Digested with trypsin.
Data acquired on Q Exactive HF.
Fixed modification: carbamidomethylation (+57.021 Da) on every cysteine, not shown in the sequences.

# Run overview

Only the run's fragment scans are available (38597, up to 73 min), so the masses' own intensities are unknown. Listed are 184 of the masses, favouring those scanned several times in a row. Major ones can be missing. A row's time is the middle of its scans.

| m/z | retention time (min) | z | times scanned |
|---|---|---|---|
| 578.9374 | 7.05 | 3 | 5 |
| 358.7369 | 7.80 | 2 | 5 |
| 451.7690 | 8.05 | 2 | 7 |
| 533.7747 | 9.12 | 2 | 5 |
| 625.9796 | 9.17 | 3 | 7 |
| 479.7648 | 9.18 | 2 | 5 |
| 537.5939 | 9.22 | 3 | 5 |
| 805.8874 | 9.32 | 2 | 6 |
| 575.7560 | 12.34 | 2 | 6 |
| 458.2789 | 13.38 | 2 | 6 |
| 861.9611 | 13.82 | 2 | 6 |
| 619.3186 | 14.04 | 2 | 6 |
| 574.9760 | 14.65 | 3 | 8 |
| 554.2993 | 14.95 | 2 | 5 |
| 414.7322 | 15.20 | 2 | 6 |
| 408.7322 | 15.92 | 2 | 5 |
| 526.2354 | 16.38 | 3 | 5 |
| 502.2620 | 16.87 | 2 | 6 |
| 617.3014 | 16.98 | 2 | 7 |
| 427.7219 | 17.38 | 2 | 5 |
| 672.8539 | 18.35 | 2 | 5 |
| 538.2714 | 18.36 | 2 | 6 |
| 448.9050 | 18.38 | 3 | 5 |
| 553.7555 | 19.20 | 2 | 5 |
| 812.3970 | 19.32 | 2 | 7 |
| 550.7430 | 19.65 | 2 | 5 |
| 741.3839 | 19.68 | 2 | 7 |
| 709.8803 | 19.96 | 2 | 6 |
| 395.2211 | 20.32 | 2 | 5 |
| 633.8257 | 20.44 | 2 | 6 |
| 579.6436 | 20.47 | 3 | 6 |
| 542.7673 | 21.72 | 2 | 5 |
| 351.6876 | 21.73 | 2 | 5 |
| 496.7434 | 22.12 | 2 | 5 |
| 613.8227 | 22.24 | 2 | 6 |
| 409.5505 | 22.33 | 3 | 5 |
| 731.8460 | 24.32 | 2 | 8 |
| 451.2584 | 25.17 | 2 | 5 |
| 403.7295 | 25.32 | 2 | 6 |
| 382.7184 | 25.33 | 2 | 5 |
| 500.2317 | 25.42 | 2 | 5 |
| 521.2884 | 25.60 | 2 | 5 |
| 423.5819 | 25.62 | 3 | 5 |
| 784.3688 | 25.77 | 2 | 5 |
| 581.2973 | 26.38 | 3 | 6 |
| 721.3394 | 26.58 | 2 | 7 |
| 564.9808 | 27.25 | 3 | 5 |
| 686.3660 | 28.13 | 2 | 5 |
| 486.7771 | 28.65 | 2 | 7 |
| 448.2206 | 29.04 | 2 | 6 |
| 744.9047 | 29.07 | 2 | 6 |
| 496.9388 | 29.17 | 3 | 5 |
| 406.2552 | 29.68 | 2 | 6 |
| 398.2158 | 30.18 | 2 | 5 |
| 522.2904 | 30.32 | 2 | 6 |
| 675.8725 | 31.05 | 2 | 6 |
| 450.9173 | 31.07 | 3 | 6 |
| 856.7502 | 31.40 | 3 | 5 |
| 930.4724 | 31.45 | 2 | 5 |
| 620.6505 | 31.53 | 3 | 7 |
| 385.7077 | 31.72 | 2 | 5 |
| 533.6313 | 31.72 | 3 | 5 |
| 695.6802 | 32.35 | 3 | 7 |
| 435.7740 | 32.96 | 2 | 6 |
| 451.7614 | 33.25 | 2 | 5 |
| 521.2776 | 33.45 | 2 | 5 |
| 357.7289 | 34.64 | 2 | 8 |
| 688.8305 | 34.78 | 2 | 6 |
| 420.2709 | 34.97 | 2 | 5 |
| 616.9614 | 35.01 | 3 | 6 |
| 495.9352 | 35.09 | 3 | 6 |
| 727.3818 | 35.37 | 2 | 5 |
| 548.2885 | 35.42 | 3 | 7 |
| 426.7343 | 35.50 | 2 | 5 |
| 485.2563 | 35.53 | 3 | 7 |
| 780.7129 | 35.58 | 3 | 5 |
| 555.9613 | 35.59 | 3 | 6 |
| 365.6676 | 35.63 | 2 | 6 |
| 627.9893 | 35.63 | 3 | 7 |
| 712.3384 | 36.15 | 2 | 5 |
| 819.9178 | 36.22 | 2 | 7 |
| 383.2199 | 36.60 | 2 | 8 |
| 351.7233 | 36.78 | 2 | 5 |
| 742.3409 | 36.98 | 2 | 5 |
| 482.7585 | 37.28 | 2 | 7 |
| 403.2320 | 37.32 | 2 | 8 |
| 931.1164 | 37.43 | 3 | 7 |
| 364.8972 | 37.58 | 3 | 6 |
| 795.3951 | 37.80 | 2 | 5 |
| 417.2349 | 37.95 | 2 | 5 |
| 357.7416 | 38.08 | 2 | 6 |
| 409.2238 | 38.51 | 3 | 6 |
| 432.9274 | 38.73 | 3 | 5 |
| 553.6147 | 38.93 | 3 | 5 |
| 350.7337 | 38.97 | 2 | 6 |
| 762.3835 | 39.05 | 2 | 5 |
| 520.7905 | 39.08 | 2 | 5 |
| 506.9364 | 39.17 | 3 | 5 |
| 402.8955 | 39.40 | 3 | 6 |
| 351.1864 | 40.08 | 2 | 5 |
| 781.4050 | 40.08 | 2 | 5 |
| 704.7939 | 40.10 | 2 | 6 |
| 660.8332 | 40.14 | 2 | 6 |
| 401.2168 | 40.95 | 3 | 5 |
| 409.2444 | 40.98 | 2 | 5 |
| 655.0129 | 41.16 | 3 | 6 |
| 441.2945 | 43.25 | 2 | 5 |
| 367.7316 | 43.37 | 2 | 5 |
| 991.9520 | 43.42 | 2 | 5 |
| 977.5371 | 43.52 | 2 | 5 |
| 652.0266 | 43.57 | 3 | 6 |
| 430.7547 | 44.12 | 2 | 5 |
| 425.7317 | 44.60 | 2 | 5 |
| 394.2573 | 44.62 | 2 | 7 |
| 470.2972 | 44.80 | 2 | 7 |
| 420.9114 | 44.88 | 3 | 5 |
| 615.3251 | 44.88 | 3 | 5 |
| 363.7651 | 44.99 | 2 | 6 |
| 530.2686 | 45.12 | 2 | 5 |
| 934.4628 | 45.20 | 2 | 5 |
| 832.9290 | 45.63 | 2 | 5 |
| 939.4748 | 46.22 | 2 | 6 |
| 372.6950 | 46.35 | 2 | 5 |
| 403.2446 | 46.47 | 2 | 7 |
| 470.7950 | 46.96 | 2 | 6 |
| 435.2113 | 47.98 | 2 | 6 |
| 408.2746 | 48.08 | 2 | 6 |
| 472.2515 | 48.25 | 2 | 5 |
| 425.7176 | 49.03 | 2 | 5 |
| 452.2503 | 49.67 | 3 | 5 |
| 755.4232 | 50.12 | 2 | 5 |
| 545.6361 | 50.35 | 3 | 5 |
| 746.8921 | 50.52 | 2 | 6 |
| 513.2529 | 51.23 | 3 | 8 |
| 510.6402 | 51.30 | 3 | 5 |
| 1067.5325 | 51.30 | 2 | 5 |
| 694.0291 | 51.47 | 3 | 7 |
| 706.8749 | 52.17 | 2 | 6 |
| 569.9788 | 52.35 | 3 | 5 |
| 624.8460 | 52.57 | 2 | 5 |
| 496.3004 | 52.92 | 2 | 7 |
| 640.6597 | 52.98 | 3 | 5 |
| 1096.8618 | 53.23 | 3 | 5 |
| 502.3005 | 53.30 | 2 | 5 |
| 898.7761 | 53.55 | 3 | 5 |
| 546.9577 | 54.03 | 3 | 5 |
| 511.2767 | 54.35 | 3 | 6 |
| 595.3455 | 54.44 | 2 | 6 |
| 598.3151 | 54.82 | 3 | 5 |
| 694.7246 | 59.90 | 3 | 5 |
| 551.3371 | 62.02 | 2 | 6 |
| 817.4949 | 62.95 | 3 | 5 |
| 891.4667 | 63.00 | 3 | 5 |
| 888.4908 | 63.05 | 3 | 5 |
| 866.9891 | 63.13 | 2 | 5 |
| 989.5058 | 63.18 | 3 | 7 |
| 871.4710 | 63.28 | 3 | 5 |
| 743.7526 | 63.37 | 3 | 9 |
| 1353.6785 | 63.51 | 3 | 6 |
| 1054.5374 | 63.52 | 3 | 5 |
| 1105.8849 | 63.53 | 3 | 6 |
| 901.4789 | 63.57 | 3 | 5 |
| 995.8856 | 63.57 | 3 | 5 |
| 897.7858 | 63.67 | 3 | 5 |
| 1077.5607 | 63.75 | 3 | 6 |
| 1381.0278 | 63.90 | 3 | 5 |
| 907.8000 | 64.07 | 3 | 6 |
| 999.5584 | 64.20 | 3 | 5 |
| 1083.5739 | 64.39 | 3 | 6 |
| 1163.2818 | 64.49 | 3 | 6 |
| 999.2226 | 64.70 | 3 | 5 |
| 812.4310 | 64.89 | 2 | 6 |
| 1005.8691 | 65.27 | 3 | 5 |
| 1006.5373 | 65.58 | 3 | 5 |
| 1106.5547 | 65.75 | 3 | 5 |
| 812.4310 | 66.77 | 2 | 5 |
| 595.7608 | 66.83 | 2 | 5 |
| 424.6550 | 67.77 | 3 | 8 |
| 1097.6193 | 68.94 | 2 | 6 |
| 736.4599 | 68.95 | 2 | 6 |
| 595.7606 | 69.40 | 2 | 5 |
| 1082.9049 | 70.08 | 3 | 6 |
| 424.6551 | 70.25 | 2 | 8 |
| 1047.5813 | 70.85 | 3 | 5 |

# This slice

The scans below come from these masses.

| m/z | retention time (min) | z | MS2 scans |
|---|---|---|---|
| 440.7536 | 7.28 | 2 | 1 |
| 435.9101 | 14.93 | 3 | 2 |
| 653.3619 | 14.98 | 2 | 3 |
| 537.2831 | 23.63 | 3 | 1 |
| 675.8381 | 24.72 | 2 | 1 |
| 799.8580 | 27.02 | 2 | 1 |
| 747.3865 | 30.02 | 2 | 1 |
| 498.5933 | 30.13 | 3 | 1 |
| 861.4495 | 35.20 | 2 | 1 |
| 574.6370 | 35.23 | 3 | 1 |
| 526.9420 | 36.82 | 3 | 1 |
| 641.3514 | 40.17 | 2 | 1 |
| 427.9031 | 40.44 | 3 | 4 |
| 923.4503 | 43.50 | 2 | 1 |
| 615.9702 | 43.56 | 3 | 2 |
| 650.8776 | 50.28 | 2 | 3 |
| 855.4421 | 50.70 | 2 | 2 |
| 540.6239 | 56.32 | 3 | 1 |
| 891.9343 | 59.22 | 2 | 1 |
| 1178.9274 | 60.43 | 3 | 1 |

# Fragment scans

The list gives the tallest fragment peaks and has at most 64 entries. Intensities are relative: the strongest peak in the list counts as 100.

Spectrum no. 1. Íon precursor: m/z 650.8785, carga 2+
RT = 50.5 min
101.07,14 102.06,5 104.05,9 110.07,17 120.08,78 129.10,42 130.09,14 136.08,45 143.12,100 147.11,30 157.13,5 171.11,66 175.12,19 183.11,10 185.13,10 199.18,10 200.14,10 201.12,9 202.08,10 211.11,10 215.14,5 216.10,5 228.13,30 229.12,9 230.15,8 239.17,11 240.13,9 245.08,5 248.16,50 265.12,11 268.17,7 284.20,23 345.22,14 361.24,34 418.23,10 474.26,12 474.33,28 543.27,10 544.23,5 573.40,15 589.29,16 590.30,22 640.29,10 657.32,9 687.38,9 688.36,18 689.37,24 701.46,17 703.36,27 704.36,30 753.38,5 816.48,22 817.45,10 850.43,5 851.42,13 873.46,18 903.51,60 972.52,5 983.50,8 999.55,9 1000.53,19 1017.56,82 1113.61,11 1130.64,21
Plausible peptides:
1. GLLNSDQVLITK (0.99)
Labelled peaks:
  101.07 imm Q
  129.10 y1-18
  130.09 y1-17
  143.12 a2
  147.11 y1
  171.11 b2
  200.14 internal LN-28
  202.08 internal NS
  215.14 internal IT
  228.13 internal LN
  230.15 y2-18
  248.16 y2
  284.20 b3
  361.24 y3
  474.33 y4
  573.40 y5
  701.46 y6
  816.48 y7
  903.51 y8
  999.55 y9-18
  1000.53 y9-17
  1017.56 y9
  1113.61 y10-17
  1130.64 y10

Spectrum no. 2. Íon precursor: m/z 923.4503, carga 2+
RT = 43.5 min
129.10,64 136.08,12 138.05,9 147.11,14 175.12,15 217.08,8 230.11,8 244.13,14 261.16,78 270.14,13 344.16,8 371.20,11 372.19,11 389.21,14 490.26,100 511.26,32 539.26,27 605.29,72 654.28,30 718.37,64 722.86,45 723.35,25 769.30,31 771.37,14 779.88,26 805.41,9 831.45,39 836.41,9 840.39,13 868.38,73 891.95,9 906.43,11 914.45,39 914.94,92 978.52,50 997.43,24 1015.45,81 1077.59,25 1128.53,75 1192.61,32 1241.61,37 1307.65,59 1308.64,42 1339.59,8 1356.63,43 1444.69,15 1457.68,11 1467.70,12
Plausible peptides:
1. SSLNHDDVFILDTQNK (0.99)
Labelled peaks:
  129.10 y1-18
  147.11 y1
  217.08 internal DT
  230.11 internal TQ
  244.13 y2-17
  261.16 y2
  270.14 b3-18
  344.16 internal TQN
  371.20 y3-18
  372.19 y3-17
  389.21 y3
  490.26 y4
  511.26 a5
  539.26 b5
  605.29 y5
  654.28 b6
  718.37 y6
  722.86 y12^2+
  769.30 b7
  771.37 y13-17^2+
  779.88 y13^2+
  831.45 y7
  836.41 y14^2+
  840.39 a8
  868.38 b8
  914.45 parent-18^2+
  914.94 parent-17^2+
  978.52 y8
  997.43 b9-18
  1015.45 b9
  1077.59 y9
  1128.53 b10
  1192.61 y10
  1241.61 b11
  1307.65 y11
  1356.63 b12
  1444.69 y12
  1457.68 b13

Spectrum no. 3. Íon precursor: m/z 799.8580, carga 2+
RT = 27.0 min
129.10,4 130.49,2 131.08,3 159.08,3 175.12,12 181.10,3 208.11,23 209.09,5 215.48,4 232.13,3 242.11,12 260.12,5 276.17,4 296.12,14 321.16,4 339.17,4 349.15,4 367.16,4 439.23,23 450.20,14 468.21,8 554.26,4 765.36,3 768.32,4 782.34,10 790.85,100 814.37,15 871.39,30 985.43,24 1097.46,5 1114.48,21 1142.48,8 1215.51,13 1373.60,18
Plausible peptides:
1. QPSATENGPYDYTR (0.99)
Labelled peaks:
  131.08 internal SA-28
  159.08 internal SA
  175.12 y1
  208.11 b2-18
  209.09 b2-17
  242.11 internal SAT-18
  260.12 internal SAT
  276.17 y2
  296.12 b3-17
  367.16 b4-17
  439.23 y3
  468.21 b5-17
  554.26 y4
  768.32 b8-17
  790.85 parent-18^2+
  814.37 y6
  871.39 y7
  985.43 y8
  1097.46 y9-17
  1114.48 y9
  1142.48 b11-18
  1215.51 y10
  1373.60 y12

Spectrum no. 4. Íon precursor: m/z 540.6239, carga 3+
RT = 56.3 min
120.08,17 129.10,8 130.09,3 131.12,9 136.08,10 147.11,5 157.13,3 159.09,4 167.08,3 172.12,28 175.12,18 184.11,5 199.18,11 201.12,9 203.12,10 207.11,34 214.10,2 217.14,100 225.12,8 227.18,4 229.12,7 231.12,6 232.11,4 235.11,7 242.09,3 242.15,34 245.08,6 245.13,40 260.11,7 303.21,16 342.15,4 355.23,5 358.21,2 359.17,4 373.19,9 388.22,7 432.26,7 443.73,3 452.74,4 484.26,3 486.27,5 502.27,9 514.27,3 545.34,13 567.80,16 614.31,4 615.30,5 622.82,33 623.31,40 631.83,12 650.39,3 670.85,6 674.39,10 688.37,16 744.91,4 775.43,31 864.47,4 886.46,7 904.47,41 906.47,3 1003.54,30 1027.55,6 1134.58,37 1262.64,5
Plausible peptides:
1. MLIQMVETELEKR (0.99)
Labelled peaks:
  175.12 y1
  199.18 internal LI-28
  201.12 internal VE-28
  203.12 internal MV-28
  217.14 a2
  227.18 internal LI
  229.12 internal VE
  231.12 internal MV
  232.11 internal QM-28
  242.15 internal IQ
  245.13 b2
  260.11 internal QM
  303.21 y2
  355.23 internal LIQ
  358.21 b3
  359.17 internal QMV
  373.19 internal IQM
  388.22 y6^2+
  432.26 y3
  443.73 y7-18^2+
  452.74 y7^2+
  486.27 b4
  502.27 y8^2+
  545.34 y4
  567.80 y9^2+
  622.82 y10-18^2+
  623.31 y10-17^2+
  631.83 y10^2+
  674.39 y5
  688.37 y11^2+
  744.91 y12^2+
  775.43 y6
  886.46 y7-18
  904.47 y7
  1003.54 y8
  1134.58 y9
  1262.64 y10

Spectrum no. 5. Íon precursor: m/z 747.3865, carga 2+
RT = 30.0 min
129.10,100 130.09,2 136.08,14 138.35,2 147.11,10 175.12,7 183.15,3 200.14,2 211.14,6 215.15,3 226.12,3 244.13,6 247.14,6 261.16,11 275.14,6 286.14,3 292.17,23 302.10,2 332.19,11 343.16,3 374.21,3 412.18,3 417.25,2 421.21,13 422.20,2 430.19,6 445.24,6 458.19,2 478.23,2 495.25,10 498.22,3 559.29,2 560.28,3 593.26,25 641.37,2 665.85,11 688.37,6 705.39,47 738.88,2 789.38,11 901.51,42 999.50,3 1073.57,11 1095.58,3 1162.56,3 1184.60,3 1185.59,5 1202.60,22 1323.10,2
Plausible peptides:
1. YKEGDPVPLYANK (0.99)
Labelled peaks:
  129.10 y1-18
  130.09 y1-17
  136.08 imm Y
  147.11 y1
  183.15 internal PL-28
  211.14 internal PL
  244.13 y2-17
  261.16 y2
  275.14 b2-17
  292.17 b2
  302.10 internal EGD
  332.19 y3
  374.21 internal PLY
  421.21 b3
  430.19 internal KEGD
  445.24 internal PLYA
  478.23 b4
  495.25 y4
  559.29 internal PLYAN
  593.26 b5
  641.37 internal PVPLYA
  665.85 y12^2+
  688.37 y6-17
  705.39 y6
  738.88 parent-17^2+
  789.38 b7
  901.51 y8
  1073.57 y10
  1162.56 b10
  1184.60 y11-18
  1185.59 y11-17
  1202.60 y11

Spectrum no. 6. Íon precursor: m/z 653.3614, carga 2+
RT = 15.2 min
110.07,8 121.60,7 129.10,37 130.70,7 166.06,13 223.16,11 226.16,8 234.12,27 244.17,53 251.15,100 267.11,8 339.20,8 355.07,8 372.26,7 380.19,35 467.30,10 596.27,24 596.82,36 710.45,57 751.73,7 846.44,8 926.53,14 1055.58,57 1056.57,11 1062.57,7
Plausible peptides:
1. LHETDPLQKPK (0.99)
Labelled peaks:
  110.07 imm H
  129.10 y1-18
  223.16 a2
  226.16 y2-18
  244.17 y2
  251.15 b2
  267.11 internal HE
  339.20 internal PLQ
  372.26 y3
  380.19 b3
  467.30 internal PLQK
  596.27 b5
  596.82 y10^2+
  710.45 y6
  926.53 y8
  1055.58 y9

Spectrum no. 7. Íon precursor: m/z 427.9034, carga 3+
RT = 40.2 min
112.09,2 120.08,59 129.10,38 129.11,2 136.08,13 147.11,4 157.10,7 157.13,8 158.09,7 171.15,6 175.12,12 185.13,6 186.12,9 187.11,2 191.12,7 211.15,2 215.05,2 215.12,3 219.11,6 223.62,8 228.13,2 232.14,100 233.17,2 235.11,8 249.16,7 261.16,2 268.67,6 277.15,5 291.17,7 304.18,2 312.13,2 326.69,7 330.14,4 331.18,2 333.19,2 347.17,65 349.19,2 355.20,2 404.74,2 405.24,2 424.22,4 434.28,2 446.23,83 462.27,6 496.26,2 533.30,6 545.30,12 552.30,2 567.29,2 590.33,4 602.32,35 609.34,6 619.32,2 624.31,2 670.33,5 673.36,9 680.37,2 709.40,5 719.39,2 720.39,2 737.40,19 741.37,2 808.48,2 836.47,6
Plausible peptides:
1. GKYLFAGVVDGR (0.99)
Labelled peaks:
  112.09 imm R-17
  120.08 imm F
  129.10 internal GV-28
  129.11 imm R
  136.08 imm Y
  157.10 internal GV
  158.09 y1-17
  175.12 y1
  186.12 b2
  191.12 internal FA-28
  215.12 y2-17
  219.11 internal FA
  223.62 y4^2+
  228.13 internal AGV
  232.14 y2
  233.17 internal LF-28
  249.16 internal YL-28
  261.16 internal LF
  277.15 internal YL
  330.14 y3-17
  331.18 b3-18
  347.17 y3
  349.19 b3
  424.22 internal YLF
  434.28 a4
  446.23 y4
  462.27 b4
  545.30 y5
  602.32 y6
  609.34 b5
  673.36 y7
  680.37 b6
  709.40 a7
  719.39 b7-18
  737.40 b7
  836.47 b8

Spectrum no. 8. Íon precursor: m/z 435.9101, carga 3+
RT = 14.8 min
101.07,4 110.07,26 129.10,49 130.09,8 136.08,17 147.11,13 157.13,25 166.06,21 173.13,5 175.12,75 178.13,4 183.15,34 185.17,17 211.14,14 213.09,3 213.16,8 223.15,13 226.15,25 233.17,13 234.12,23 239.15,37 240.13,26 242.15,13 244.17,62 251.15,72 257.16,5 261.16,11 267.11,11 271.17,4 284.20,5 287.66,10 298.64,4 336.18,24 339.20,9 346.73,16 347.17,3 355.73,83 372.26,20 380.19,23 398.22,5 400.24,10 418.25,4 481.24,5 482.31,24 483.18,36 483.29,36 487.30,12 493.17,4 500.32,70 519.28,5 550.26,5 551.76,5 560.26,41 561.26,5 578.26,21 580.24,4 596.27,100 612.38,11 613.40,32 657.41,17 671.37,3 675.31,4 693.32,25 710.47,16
Same neutral mass as scan 6, in a different charge state and at about the same time. Recurring here: that scan's b2, b3, b5, y2 and y3.
Plausible peptides:
1. LHETDPLQKPK (0.99)
Labelled peaks:
  101.07 imm Q
  110.07 imm H
  129.10 y1-18
  130.09 y1-17
  147.11 y1
  183.15 internal PL-28
  211.14 internal PL
  213.09 internal DP
  223.15 a2
  226.15 y2-18
  242.15 y4-17^2+
  244.17 y2
  251.15 b2
  257.16 internal QK
  267.11 internal HE
  298.64 b5^2+
  339.20 internal PLQ
  355.73 y6^2+
  372.26 y3
  380.19 b3
  398.22 y10^3+
  481.24 b4
  482.31 y4-18
  483.18 internal HETD
  483.29 y4-17
  500.32 y4
  519.28 y9-18^2+
  578.26 b5-18
  596.27 b5
  613.40 y5
  675.31 b6-18
  693.32 b6

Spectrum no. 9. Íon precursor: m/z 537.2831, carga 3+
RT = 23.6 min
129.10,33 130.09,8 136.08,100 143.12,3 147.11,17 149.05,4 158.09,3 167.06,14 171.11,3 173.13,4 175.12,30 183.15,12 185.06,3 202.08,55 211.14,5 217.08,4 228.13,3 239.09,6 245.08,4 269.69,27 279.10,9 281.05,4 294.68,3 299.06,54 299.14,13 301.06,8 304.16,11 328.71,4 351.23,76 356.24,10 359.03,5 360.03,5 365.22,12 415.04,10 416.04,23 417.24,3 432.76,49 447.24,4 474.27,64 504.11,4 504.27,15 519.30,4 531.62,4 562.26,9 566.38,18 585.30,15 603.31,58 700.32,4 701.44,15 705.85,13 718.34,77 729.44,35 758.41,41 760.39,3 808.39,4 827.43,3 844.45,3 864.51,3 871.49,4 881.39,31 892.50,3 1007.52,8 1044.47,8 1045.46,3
Plausible peptides:
1. AKRPIYYDEGLER (0.99)
Labelled peaks:
  136.08 imm Y
  143.12 internal GL-28
  158.09 y1-17
  171.11 internal GL
  175.12 y1
  183.15 internal PI-28
  211.14 internal PI
  217.08 internal DE-28
  245.08 internal DE
  279.10 internal YD
  304.16 y2
  356.24 b3
  365.22 b6^2+
  417.24 y3
  474.27 y4
  504.27 b8^2+
  566.38 b5
  585.30 y5-18
  603.31 y5
  700.32 y6-18
  705.85 y11^2+
  718.34 y6
  729.44 b6
  864.51 a7
  881.39 y7
  892.50 b7
  1007.52 b8
  1044.47 y8

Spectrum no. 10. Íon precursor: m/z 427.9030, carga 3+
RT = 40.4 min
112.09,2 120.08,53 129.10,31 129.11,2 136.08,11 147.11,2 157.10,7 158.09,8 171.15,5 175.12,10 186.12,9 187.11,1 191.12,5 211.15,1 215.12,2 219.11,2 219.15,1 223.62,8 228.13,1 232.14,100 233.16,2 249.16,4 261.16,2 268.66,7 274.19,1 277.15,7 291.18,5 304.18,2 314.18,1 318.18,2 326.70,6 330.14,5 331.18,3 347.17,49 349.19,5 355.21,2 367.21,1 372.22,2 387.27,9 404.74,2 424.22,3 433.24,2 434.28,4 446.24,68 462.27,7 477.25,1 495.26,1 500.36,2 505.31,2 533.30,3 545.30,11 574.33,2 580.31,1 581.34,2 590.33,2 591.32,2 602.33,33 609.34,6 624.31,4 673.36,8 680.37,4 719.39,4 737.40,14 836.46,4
Same precursor as scan 7 and at about the same time. Shared peaks include that scan's y1, y2, y3, y4, y4^2+, y5, y6 and y7.
Plausible peptides:
1. GKYLFAGVVDGR (0.99)
Labelled peaks:
  112.09 imm R-17
  120.08 imm F
  129.10 internal GV-28
  129.11 imm R
  136.08 imm Y
  157.10 internal GV
  158.09 y1-17
  175.12 y1
  186.12 b2
  191.12 internal FA-28
  215.12 y2-17
  219.11 internal FA
  223.62 y4^2+
  228.13 internal AGV
  232.14 y2
  233.16 internal LF-28
  249.16 internal YL-28
  261.16 internal LF
  277.15 internal YL
  330.14 y3-17
  331.18 b3-18
  347.17 y3
  349.19 b3
  424.22 internal YLF
  434.28 a4
  446.24 y4
  462.27 b4
  495.26 internal YLFA
  545.30 y5
  581.34 a5
  591.32 b5-18
  602.33 y6
  609.34 b5
  673.36 y7
  680.37 b6
  719.39 b7-18
  737.40 b7
  836.46 b8

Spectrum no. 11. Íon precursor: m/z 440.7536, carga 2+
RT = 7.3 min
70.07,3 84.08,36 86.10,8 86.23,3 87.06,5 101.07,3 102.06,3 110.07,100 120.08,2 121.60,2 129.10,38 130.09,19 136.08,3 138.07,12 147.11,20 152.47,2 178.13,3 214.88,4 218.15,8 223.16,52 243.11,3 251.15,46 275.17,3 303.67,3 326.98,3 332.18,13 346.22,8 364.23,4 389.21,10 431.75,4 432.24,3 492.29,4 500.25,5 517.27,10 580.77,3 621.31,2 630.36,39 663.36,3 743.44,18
Plausible peptides:
1. HLIQNGAK (0.99)
Labelled peaks:
  84.08 imm K-17
  86.10 imm L/I
  87.06 imm N
  101.07 imm Q
  110.07 imm H
  129.10 y1-18
  130.09 y1-17
  147.11 y1
  218.15 y2
  223.16 a2
  243.11 internal QN
  251.15 b2
  275.17 y3
  303.67 b5^2+
  332.18 b6^2+
  346.22 b3-18
  364.23 b3
  389.21 y4
  431.75 parent-18^2+
  432.24 parent-17^2+
  492.29 b4
  500.25 y5-17
  517.27 y5
  630.36 y6
  663.36 b6
  743.44 y7

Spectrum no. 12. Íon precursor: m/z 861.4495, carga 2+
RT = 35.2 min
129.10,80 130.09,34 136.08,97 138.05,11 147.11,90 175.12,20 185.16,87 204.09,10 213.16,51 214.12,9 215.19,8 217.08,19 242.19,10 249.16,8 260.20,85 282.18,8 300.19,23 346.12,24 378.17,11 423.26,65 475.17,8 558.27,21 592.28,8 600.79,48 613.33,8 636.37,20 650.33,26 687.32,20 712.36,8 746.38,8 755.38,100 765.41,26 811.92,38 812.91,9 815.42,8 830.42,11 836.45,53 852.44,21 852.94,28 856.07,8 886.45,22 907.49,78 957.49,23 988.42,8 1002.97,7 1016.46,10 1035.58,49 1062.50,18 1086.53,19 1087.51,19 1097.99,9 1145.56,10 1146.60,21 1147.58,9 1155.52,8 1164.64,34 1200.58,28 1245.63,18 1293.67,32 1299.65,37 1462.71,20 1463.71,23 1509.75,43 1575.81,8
Plausible peptides:
1. VLSEEEKAAENVYIK (0.99)
Labelled peaks:
  129.10 y1-18
  130.09 y1-17
  136.08 imm Y
  147.11 y1
  185.16 a2
  213.16 b2
  214.12 internal NV
  217.08 internal SE
  242.19 y2-18
  260.20 y2
  282.18 b3-18
  300.19 b3
  346.12 internal SEE
  423.26 y3
  475.17 internal SEEE
  558.27 b5
  592.28 b11-17^2+
  600.79 b11^2+
  636.37 y5
  650.33 b12^2+
  687.32 b6
  755.38 y13^2+
  765.41 y6
  811.92 y14^2+
  815.42 b7
  836.45 y7
  852.44 parent-18^2+
  852.94 parent-17^2+
  886.45 b8
  907.49 y8
  957.49 b9
  1035.58 y9
  1086.53 b10
  1146.60 y10-18
  1164.64 y10
  1200.58 b11
  1293.67 y11
  1299.65 b12
  1462.71 b13
  1463.71 b13 iso1
  1509.75 y13

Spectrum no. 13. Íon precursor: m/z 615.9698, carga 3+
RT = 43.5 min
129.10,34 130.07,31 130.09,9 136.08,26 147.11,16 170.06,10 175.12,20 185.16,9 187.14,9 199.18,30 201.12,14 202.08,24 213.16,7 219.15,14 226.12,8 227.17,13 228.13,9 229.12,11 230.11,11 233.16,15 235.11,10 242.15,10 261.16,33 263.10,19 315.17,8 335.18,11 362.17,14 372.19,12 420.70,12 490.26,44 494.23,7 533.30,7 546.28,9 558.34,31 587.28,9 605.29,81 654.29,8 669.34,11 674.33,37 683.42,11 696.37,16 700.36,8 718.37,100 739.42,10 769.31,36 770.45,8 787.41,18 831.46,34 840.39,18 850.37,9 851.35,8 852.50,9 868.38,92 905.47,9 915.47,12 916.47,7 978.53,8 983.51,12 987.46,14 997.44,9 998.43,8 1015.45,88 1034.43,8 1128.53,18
Same neutral mass as scan 2, at another charge and at about the same time. Recurring here: scan 2's b10, y1, y2, y4, y5, y6, y7 and y8.
Plausible peptides:
1. SSLNHDDVFILDTQNK (0.98)
Labelled peaks:
  129.10 y1-18
  130.09 y1-17
  147.11 y1
  199.18 internal IL-28
  201.12 internal SL
  227.17 internal IL
  228.13 internal LN
  229.12 internal LD
  230.11 internal TQ
  261.16 y2
  315.17 internal SLN
  362.17 internal DVF
  372.19 y3-17
  490.26 y4
  587.28 y5-18
  605.29 y5
  654.29 b6
  700.36 y6-18
  718.37 y6
  769.31 b7
  831.46 y7
  840.39 a8
  850.37 b8-18
  851.35 b8-17
  868.38 b8
  978.53 y8
  997.44 b9-18
  998.43 b9-17
  1015.45 b9
  1128.53 b10

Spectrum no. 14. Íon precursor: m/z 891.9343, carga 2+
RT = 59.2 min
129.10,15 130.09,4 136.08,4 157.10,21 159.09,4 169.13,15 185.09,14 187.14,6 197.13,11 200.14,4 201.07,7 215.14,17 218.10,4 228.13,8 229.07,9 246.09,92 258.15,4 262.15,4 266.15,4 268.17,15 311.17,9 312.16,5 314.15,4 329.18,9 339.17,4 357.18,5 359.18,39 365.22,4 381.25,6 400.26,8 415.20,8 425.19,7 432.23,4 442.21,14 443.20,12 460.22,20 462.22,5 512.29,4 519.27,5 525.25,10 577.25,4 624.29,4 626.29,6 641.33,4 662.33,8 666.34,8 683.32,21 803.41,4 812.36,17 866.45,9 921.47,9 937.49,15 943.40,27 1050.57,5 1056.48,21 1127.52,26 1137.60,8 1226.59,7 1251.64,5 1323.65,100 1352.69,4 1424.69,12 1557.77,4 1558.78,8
Plausible peptides:
1. MNLTPVALMEGTCFAK (0.99)
Labelled peaks:
  129.10 y1-18
  130.09 y1-17
  169.13 internal PV-28
  187.14 internal LT-28
  197.13 internal PV
  200.14 y2-18
  215.14 internal LT
  218.10 a2
  228.13 internal NL
  229.07 b2-17
  246.09 b2
  268.17 internal PVA
  311.17 internal NLT-18
  329.18 internal NLT
  359.18 b3
  365.22 y3
  381.25 internal PVAL
  432.23 a4
  442.21 b4-18
  443.20 b4-17
  460.22 b4
  512.29 internal PVALM
  525.25 y4
  626.29 y5
  641.33 internal PVALME
  662.33 y12^2+
  683.32 y6
  812.36 y7
  943.40 y8
  1056.48 y9
  1127.52 y10
  1226.59 y11
  1323.65 y12
  1424.69 y13
Probable second peptide in the scan: GGETSTNSIASIFAWSR, charge 2, m/z 892.43; its peaks: y2 262.15, y4 519.27, y7 866.45, y8 937.49, y9 1050.57, y10 1137.60, y11 1251.64, y12 1352.69

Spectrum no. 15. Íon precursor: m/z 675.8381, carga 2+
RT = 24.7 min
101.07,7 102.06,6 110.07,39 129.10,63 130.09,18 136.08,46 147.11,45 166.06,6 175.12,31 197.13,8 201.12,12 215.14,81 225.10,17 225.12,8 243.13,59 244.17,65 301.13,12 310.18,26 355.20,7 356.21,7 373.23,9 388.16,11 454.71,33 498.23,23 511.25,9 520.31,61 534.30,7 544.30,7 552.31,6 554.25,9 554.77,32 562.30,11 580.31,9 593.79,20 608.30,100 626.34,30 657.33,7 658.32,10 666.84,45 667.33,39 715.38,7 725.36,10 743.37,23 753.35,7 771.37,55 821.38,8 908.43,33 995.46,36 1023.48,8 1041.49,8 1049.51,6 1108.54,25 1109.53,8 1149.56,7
Plausible peptides:
1. EILSHYPSNYK (0.99)
Labelled peaks:
  102.06 a1
  110.07 imm H
  129.10 y1-18
  130.09 y1-17
  136.08 imm Y
  147.11 y1
  201.12 internal LS
  215.14 a2
  225.10 internal SH
  225.12 b2-18
  243.13 b2
  301.13 internal HY
  310.18 y2
  356.21 b3
  388.16 internal SHY
  454.71 y7^2+
  498.23 y8^2+
  511.25 y4
  554.77 y9^2+
  562.30 b5-18
  580.31 b5
  608.30 y5
  666.84 parent-18^2+
  667.33 parent-17^2+
  715.38 a6
  725.36 b6-18
  743.37 b6
  753.35 y6-18
  771.37 y6
  908.43 y7
  995.46 y8
  1023.48 b9-18
  1041.49 b9
  1108.54 y9

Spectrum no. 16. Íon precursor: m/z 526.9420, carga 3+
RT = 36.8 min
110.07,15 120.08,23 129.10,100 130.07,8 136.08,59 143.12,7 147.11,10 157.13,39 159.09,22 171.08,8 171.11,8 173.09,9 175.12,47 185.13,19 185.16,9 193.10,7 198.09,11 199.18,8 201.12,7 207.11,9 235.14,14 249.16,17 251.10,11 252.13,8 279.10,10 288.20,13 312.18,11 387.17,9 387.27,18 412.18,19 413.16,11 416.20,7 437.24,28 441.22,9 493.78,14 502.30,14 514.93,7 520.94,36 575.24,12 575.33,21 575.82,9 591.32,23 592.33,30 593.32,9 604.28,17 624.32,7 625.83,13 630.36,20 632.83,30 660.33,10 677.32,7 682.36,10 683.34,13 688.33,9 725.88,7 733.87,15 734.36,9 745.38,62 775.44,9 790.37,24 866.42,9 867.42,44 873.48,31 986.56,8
Plausible peptides:
1. QSVDYLKDQDVIR (0.99)
Labelled peaks:
  136.08 imm Y
  175.12 y1
  198.09 b2-18
  251.10 internal DY-28
  279.10 internal DY
  288.20 y2
  387.27 y3
  412.18 b4-18
  413.16 b4-17
  437.24 y7^2+
  493.78 y8^2+
  502.30 y4
  520.94 parent-18^3+
  575.24 b5-18
  624.32 y10-17^2+
  630.36 y5
  632.83 y10^2+
  682.36 y11^2+
  688.33 b6-18
  725.88 y12^2+
  745.38 y6
  873.48 y7
  986.56 y8

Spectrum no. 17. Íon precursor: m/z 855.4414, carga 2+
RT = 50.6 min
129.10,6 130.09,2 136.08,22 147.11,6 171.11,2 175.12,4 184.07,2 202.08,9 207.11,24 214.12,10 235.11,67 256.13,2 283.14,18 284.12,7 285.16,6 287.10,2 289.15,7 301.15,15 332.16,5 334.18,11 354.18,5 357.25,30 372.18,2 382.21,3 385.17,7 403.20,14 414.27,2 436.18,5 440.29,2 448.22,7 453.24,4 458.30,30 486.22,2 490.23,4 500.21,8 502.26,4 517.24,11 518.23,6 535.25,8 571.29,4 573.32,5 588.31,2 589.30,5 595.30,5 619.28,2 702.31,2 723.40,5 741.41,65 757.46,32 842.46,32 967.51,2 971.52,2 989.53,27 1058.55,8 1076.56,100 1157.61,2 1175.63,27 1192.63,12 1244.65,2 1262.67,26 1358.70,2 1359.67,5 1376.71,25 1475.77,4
Plausible peptides:
1. YAVNSVSFTPADTPLK (0.99)
Labelled peaks:
  129.10 y1-18
  130.09 y1-17
  136.08 imm Y
  147.11 y1
  171.11 internal AV
  184.07 internal NS-18
  202.08 internal NS
  207.11 a2
  214.12 internal VN
  235.11 b2
  283.14 internal VNS-18
  284.12 internal PAD
  285.16 internal AVN
  301.15 internal VNS
  334.18 b3
  357.25 y3
  385.17 internal TPAD
  440.29 y4-18
  448.22 b4
  458.30 y4
  517.24 b5-18
  518.23 b5-17
  535.25 b5
  573.32 y5
  723.40 y7-18
  741.41 y7
  842.46 y8
  971.52 y9-18
  989.53 y9
  1058.55 y10-18
  1076.56 y10
  1157.61 y11-18
  1175.63 y11
  1244.65 y12-18
  1262.67 y12
  1358.70 y13-18
  1359.67 y13-17
  1376.71 y13
  1475.77 y14

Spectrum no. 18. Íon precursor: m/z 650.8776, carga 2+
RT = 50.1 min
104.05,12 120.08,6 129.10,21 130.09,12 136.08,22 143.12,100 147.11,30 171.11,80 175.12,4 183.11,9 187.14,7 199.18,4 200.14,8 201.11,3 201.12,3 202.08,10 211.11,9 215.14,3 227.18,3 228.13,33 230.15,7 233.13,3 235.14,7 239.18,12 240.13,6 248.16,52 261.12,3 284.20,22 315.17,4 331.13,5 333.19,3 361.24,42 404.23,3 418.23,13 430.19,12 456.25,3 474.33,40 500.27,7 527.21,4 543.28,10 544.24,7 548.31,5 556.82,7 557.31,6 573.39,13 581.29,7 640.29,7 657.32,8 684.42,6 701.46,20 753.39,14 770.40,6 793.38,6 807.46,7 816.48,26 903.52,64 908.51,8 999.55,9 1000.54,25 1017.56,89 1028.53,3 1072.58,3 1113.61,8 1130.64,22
The same precursor as scan 1 and at about the same time. The peaks in common include that scan's y3, y4, y5, y6, y7, y8, y9 and y10.
Plausible peptides:
1. GLLNSDQVLITK (0.99)
Labelled peaks:
  129.10 y1-18
  130.09 y1-17
  143.12 a2
  147.11 y1
  171.11 b2
  187.14 internal IT-28
  199.18 internal LL-28
  200.14 internal LN-28
  202.08 internal NS
  215.14 internal IT
  227.18 internal LL
  228.13 internal LN
  230.15 y2-18
  248.16 y2
  284.20 b3
  315.17 internal LNS
  331.13 internal SDQ
  361.24 y3
  430.19 internal LNSD
  456.25 internal DQVL
  474.33 y4
  500.27 y9-18^2+
  556.82 y10-18^2+
  557.31 y10-17^2+
  573.39 y5
  684.42 y6-17
  701.46 y6
  816.48 y7
  903.52 y8
  999.55 y9-18
  1000.54 y9-17
  1017.56 y9
  1113.61 y10-17
  1130.64 y10

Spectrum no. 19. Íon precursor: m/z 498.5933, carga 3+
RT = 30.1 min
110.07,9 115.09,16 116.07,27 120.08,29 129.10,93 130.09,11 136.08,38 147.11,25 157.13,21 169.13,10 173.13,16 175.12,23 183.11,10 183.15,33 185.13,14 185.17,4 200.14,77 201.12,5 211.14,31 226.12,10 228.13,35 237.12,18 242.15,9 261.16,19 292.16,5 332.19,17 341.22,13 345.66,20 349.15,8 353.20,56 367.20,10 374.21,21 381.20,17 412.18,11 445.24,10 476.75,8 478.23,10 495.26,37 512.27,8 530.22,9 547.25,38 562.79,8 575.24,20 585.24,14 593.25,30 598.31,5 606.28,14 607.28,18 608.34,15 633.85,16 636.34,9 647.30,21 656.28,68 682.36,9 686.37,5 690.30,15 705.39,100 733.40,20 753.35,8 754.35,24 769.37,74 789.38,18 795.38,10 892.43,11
Same neutral mass as scan 5, in a different charge state and at about the same time. Shared peaks include that scan's b4, b5, b7, y1, y2, y3, y4 and y6.
Plausible peptides:
1. YKEGDPVPLYANK (0.99)
Labelled peaks:
  129.10 y1-18
  130.09 y1-17
  136.08 imm Y
  147.11 y1
  261.16 y2
  292.16 b2
  332.19 y3
  345.66 b6^2+
  349.15 internal YAN
  353.20 y6^2+
  374.21 internal PLY
  445.24 internal PLYA
  478.23 b4
  495.26 y4
  575.24 b5-18
  593.25 b5
  608.34 y5
  690.30 b6
  705.39 y6
  789.38 b7

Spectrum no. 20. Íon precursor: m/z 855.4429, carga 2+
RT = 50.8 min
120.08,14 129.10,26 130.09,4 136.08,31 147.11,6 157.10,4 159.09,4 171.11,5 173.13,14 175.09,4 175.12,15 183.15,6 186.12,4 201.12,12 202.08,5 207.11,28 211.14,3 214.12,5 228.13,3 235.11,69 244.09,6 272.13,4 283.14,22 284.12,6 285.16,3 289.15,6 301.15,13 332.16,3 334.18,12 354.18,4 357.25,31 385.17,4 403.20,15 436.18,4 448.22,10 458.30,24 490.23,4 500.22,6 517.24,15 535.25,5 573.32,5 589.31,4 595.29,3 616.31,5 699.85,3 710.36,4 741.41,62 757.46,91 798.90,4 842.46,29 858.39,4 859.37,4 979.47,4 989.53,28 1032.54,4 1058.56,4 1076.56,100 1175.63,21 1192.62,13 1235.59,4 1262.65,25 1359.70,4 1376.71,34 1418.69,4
The same precursor as scan 17 and at about the same time. The peaks in common include scan 17's y5, y7, y8, y9, y10, y11, y12 and y13.
Plausible peptides:
1. YAVNSVSFTPADTPLK (0.99)
Labelled peaks:
  120.08 imm F
  129.10 y1-18
  130.09 y1-17
  136.08 imm Y
  147.11 y1
  171.11 internal AV
  183.15 internal PL-28
  186.12 internal VN-28
  202.08 internal NS
  207.11 a2
  211.14 internal PL
  214.12 internal VN
  235.11 b2
  283.14 internal VNS-18
  284.12 internal PAD
  285.16 internal AVN
  301.15 internal VNS
  334.18 b3
  357.25 y3
  385.17 internal TPAD
  448.22 b4
  458.30 y4
  517.24 b5-18
  535.25 b5
  573.32 y5
  616.31 b6-18
  741.41 y7
  842.46 y8
  989.53 y9
  1058.56 y10-18
  1076.56 y10
  1175.63 y11
  1262.65 y12
  1376.71 y13

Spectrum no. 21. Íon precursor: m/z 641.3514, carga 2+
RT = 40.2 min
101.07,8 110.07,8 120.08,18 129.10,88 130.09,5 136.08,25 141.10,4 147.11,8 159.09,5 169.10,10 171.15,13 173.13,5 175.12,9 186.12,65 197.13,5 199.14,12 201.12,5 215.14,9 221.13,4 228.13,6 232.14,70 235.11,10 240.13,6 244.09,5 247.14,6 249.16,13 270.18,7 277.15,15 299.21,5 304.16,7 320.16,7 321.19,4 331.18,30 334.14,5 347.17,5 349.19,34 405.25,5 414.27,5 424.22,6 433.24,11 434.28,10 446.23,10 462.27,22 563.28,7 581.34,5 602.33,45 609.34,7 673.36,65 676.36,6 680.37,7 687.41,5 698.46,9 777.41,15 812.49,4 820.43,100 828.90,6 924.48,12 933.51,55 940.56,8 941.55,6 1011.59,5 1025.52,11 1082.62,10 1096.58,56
The same neutral mass as scan 7, in a different charge state and at about the same time. The peaks in common include that scan's b4, b5, b6, y1, y2, y3, y6 and y7.
Plausible peptides:
1. GKYLFAGVVDGR (0.99)
Labelled peaks:
  120.08 imm F
  136.08 imm Y
  169.10 b2-17
  171.15 internal VV-28
  175.12 y1
  186.12 b2
  199.14 internal VV
  228.13 internal AGV
  232.14 y2
  249.16 internal YL-28
  277.15 internal YL
  321.19 a3
  331.18 b3-18
  347.17 y3
  349.19 b3
  405.25 internal KYL
  462.27 b4
  581.34 a5
  602.33 y6
  609.34 b5
  673.36 y7
  680.37 b6
  820.43 y8
  933.51 y9
  1096.58 y10

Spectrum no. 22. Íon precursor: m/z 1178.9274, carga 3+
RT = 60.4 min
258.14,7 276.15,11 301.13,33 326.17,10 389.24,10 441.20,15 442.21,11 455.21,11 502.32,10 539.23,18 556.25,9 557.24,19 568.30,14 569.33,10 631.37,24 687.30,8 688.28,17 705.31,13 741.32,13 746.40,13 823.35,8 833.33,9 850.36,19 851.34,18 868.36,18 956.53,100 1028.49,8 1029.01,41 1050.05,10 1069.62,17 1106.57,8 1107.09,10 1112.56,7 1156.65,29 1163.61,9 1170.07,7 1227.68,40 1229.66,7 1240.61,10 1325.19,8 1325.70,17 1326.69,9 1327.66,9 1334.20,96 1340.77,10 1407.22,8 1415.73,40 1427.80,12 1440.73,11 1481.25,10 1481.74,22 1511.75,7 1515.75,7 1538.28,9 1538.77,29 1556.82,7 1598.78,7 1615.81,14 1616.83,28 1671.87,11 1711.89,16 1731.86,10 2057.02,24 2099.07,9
Plausible peptides:
1. LGMGTNMYPSSALLGQNKDESIATLPVDELIEK (0.99)
Labelled peaks:
  258.14 y2-18
  276.15 y2
  389.24 y3
  441.20 internal PVDE
  442.21 b5-18
  502.32 y4
  556.25 b6-18
  557.24 b6-17
  569.33 internal PSSALL
  631.37 y5
  687.30 b7-18
  688.28 b7-17
  705.31 b7
  746.40 y6
  850.36 b8-18
  851.34 b8-17
  868.36 b8
  1050.05 y19^2+
  1106.57 y20^2+
  1156.65 y10
  1227.68 y11
  1240.61 b24^2+
  1325.19 y25-18^2+
  1325.70 y25-17^2+
  1334.20 y25^2+
  1340.77 y12
  1407.22 y26-17^2+
  1415.73 y26^2+
  1427.80 y13
  1481.25 y27^2+
  1538.28 y28^2+
  1538.77 y28^2+ iso1
  1556.82 y14
  1671.87 y15
  2099.07 y19

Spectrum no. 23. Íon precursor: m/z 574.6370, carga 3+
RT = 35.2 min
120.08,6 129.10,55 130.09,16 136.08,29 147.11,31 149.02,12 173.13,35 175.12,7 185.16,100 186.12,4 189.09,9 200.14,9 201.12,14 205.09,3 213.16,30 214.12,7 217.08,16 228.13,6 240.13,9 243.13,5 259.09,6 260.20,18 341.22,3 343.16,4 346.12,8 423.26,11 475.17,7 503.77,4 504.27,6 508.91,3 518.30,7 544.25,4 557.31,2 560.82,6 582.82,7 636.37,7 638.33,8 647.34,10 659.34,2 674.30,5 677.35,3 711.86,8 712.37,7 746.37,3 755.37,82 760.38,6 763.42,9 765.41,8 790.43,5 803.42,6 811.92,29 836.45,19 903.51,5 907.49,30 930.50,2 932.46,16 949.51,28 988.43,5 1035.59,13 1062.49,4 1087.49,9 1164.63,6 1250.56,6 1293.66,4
Same neutral mass as scan 12, at another charge and at about the same time. The peaks in common include that scan's y6, y7, y8, y9, y10, y11, y13^2+ and y14^2+.
Plausible peptides:
1. VLSEEEKAAENVYIK (0.99)
Labelled peaks:
  129.10 y1-18
  130.09 y1-17
  136.08 imm Y
  147.11 y1
  173.13 internal LS-28
  185.16 a2
  186.12 internal NV-28
  189.09 internal SE-28
  200.14 internal KA
  201.12 internal LS
  213.16 b2
  214.12 internal NV
  217.08 internal SE
  259.09 internal EE
  260.20 y2
  343.16 internal ENV
  346.12 internal SEE
  423.26 y3
  475.17 internal SEEE
  518.30 y9^2+
  582.82 y10^2+
  636.37 y5
  638.33 y11-18^2+
  647.34 y11^2+
  711.86 y12^2+
  746.37 y13-18^2+
  755.37 y13^2+
  765.41 y6
  803.42 y14-17^2+
  811.92 y14^2+
  836.45 y7
  907.49 y8
  1035.59 y9
  1164.63 y10
  1293.66 y11

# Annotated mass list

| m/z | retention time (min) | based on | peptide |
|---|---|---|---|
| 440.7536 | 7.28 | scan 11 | HLIQNGAK |
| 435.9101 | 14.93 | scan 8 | LHETDPLQKPK |
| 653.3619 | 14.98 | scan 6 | LHETDPLQKPK |
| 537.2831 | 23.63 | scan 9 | AKRPIYYDEGLER |
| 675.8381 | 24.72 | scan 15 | EILSHYPSNYK |
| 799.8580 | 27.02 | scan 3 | QPSATENGPYDYTR |
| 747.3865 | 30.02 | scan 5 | YKEGDPVPLYANK |
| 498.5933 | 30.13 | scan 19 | YKEGDPVPLYANK |
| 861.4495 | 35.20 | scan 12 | VLSEEEKAAENVYIK |
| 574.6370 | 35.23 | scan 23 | VLSEEEKAAENVYIK |
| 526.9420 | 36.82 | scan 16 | QSVDYLKDQDVIR |
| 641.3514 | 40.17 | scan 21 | GKYLFAGVVDGR |
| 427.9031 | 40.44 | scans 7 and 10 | GKYLFAGVVDGR |
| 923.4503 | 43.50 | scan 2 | SSLNHDDVFILDTQNK |
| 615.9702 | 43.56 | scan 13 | SSLNHDDVFILDTQNK |
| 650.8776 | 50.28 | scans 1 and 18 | GLLNSDQVLITK |
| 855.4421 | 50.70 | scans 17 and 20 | YAVNSVSFTPADTPLK |
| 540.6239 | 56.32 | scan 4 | MLIQMVETELEKR |
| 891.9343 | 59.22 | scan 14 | MNLTPVALMEGTCFAK |
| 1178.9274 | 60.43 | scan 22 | LGMGTNMYPSSALLGQNKDESIATLPVDELIEK |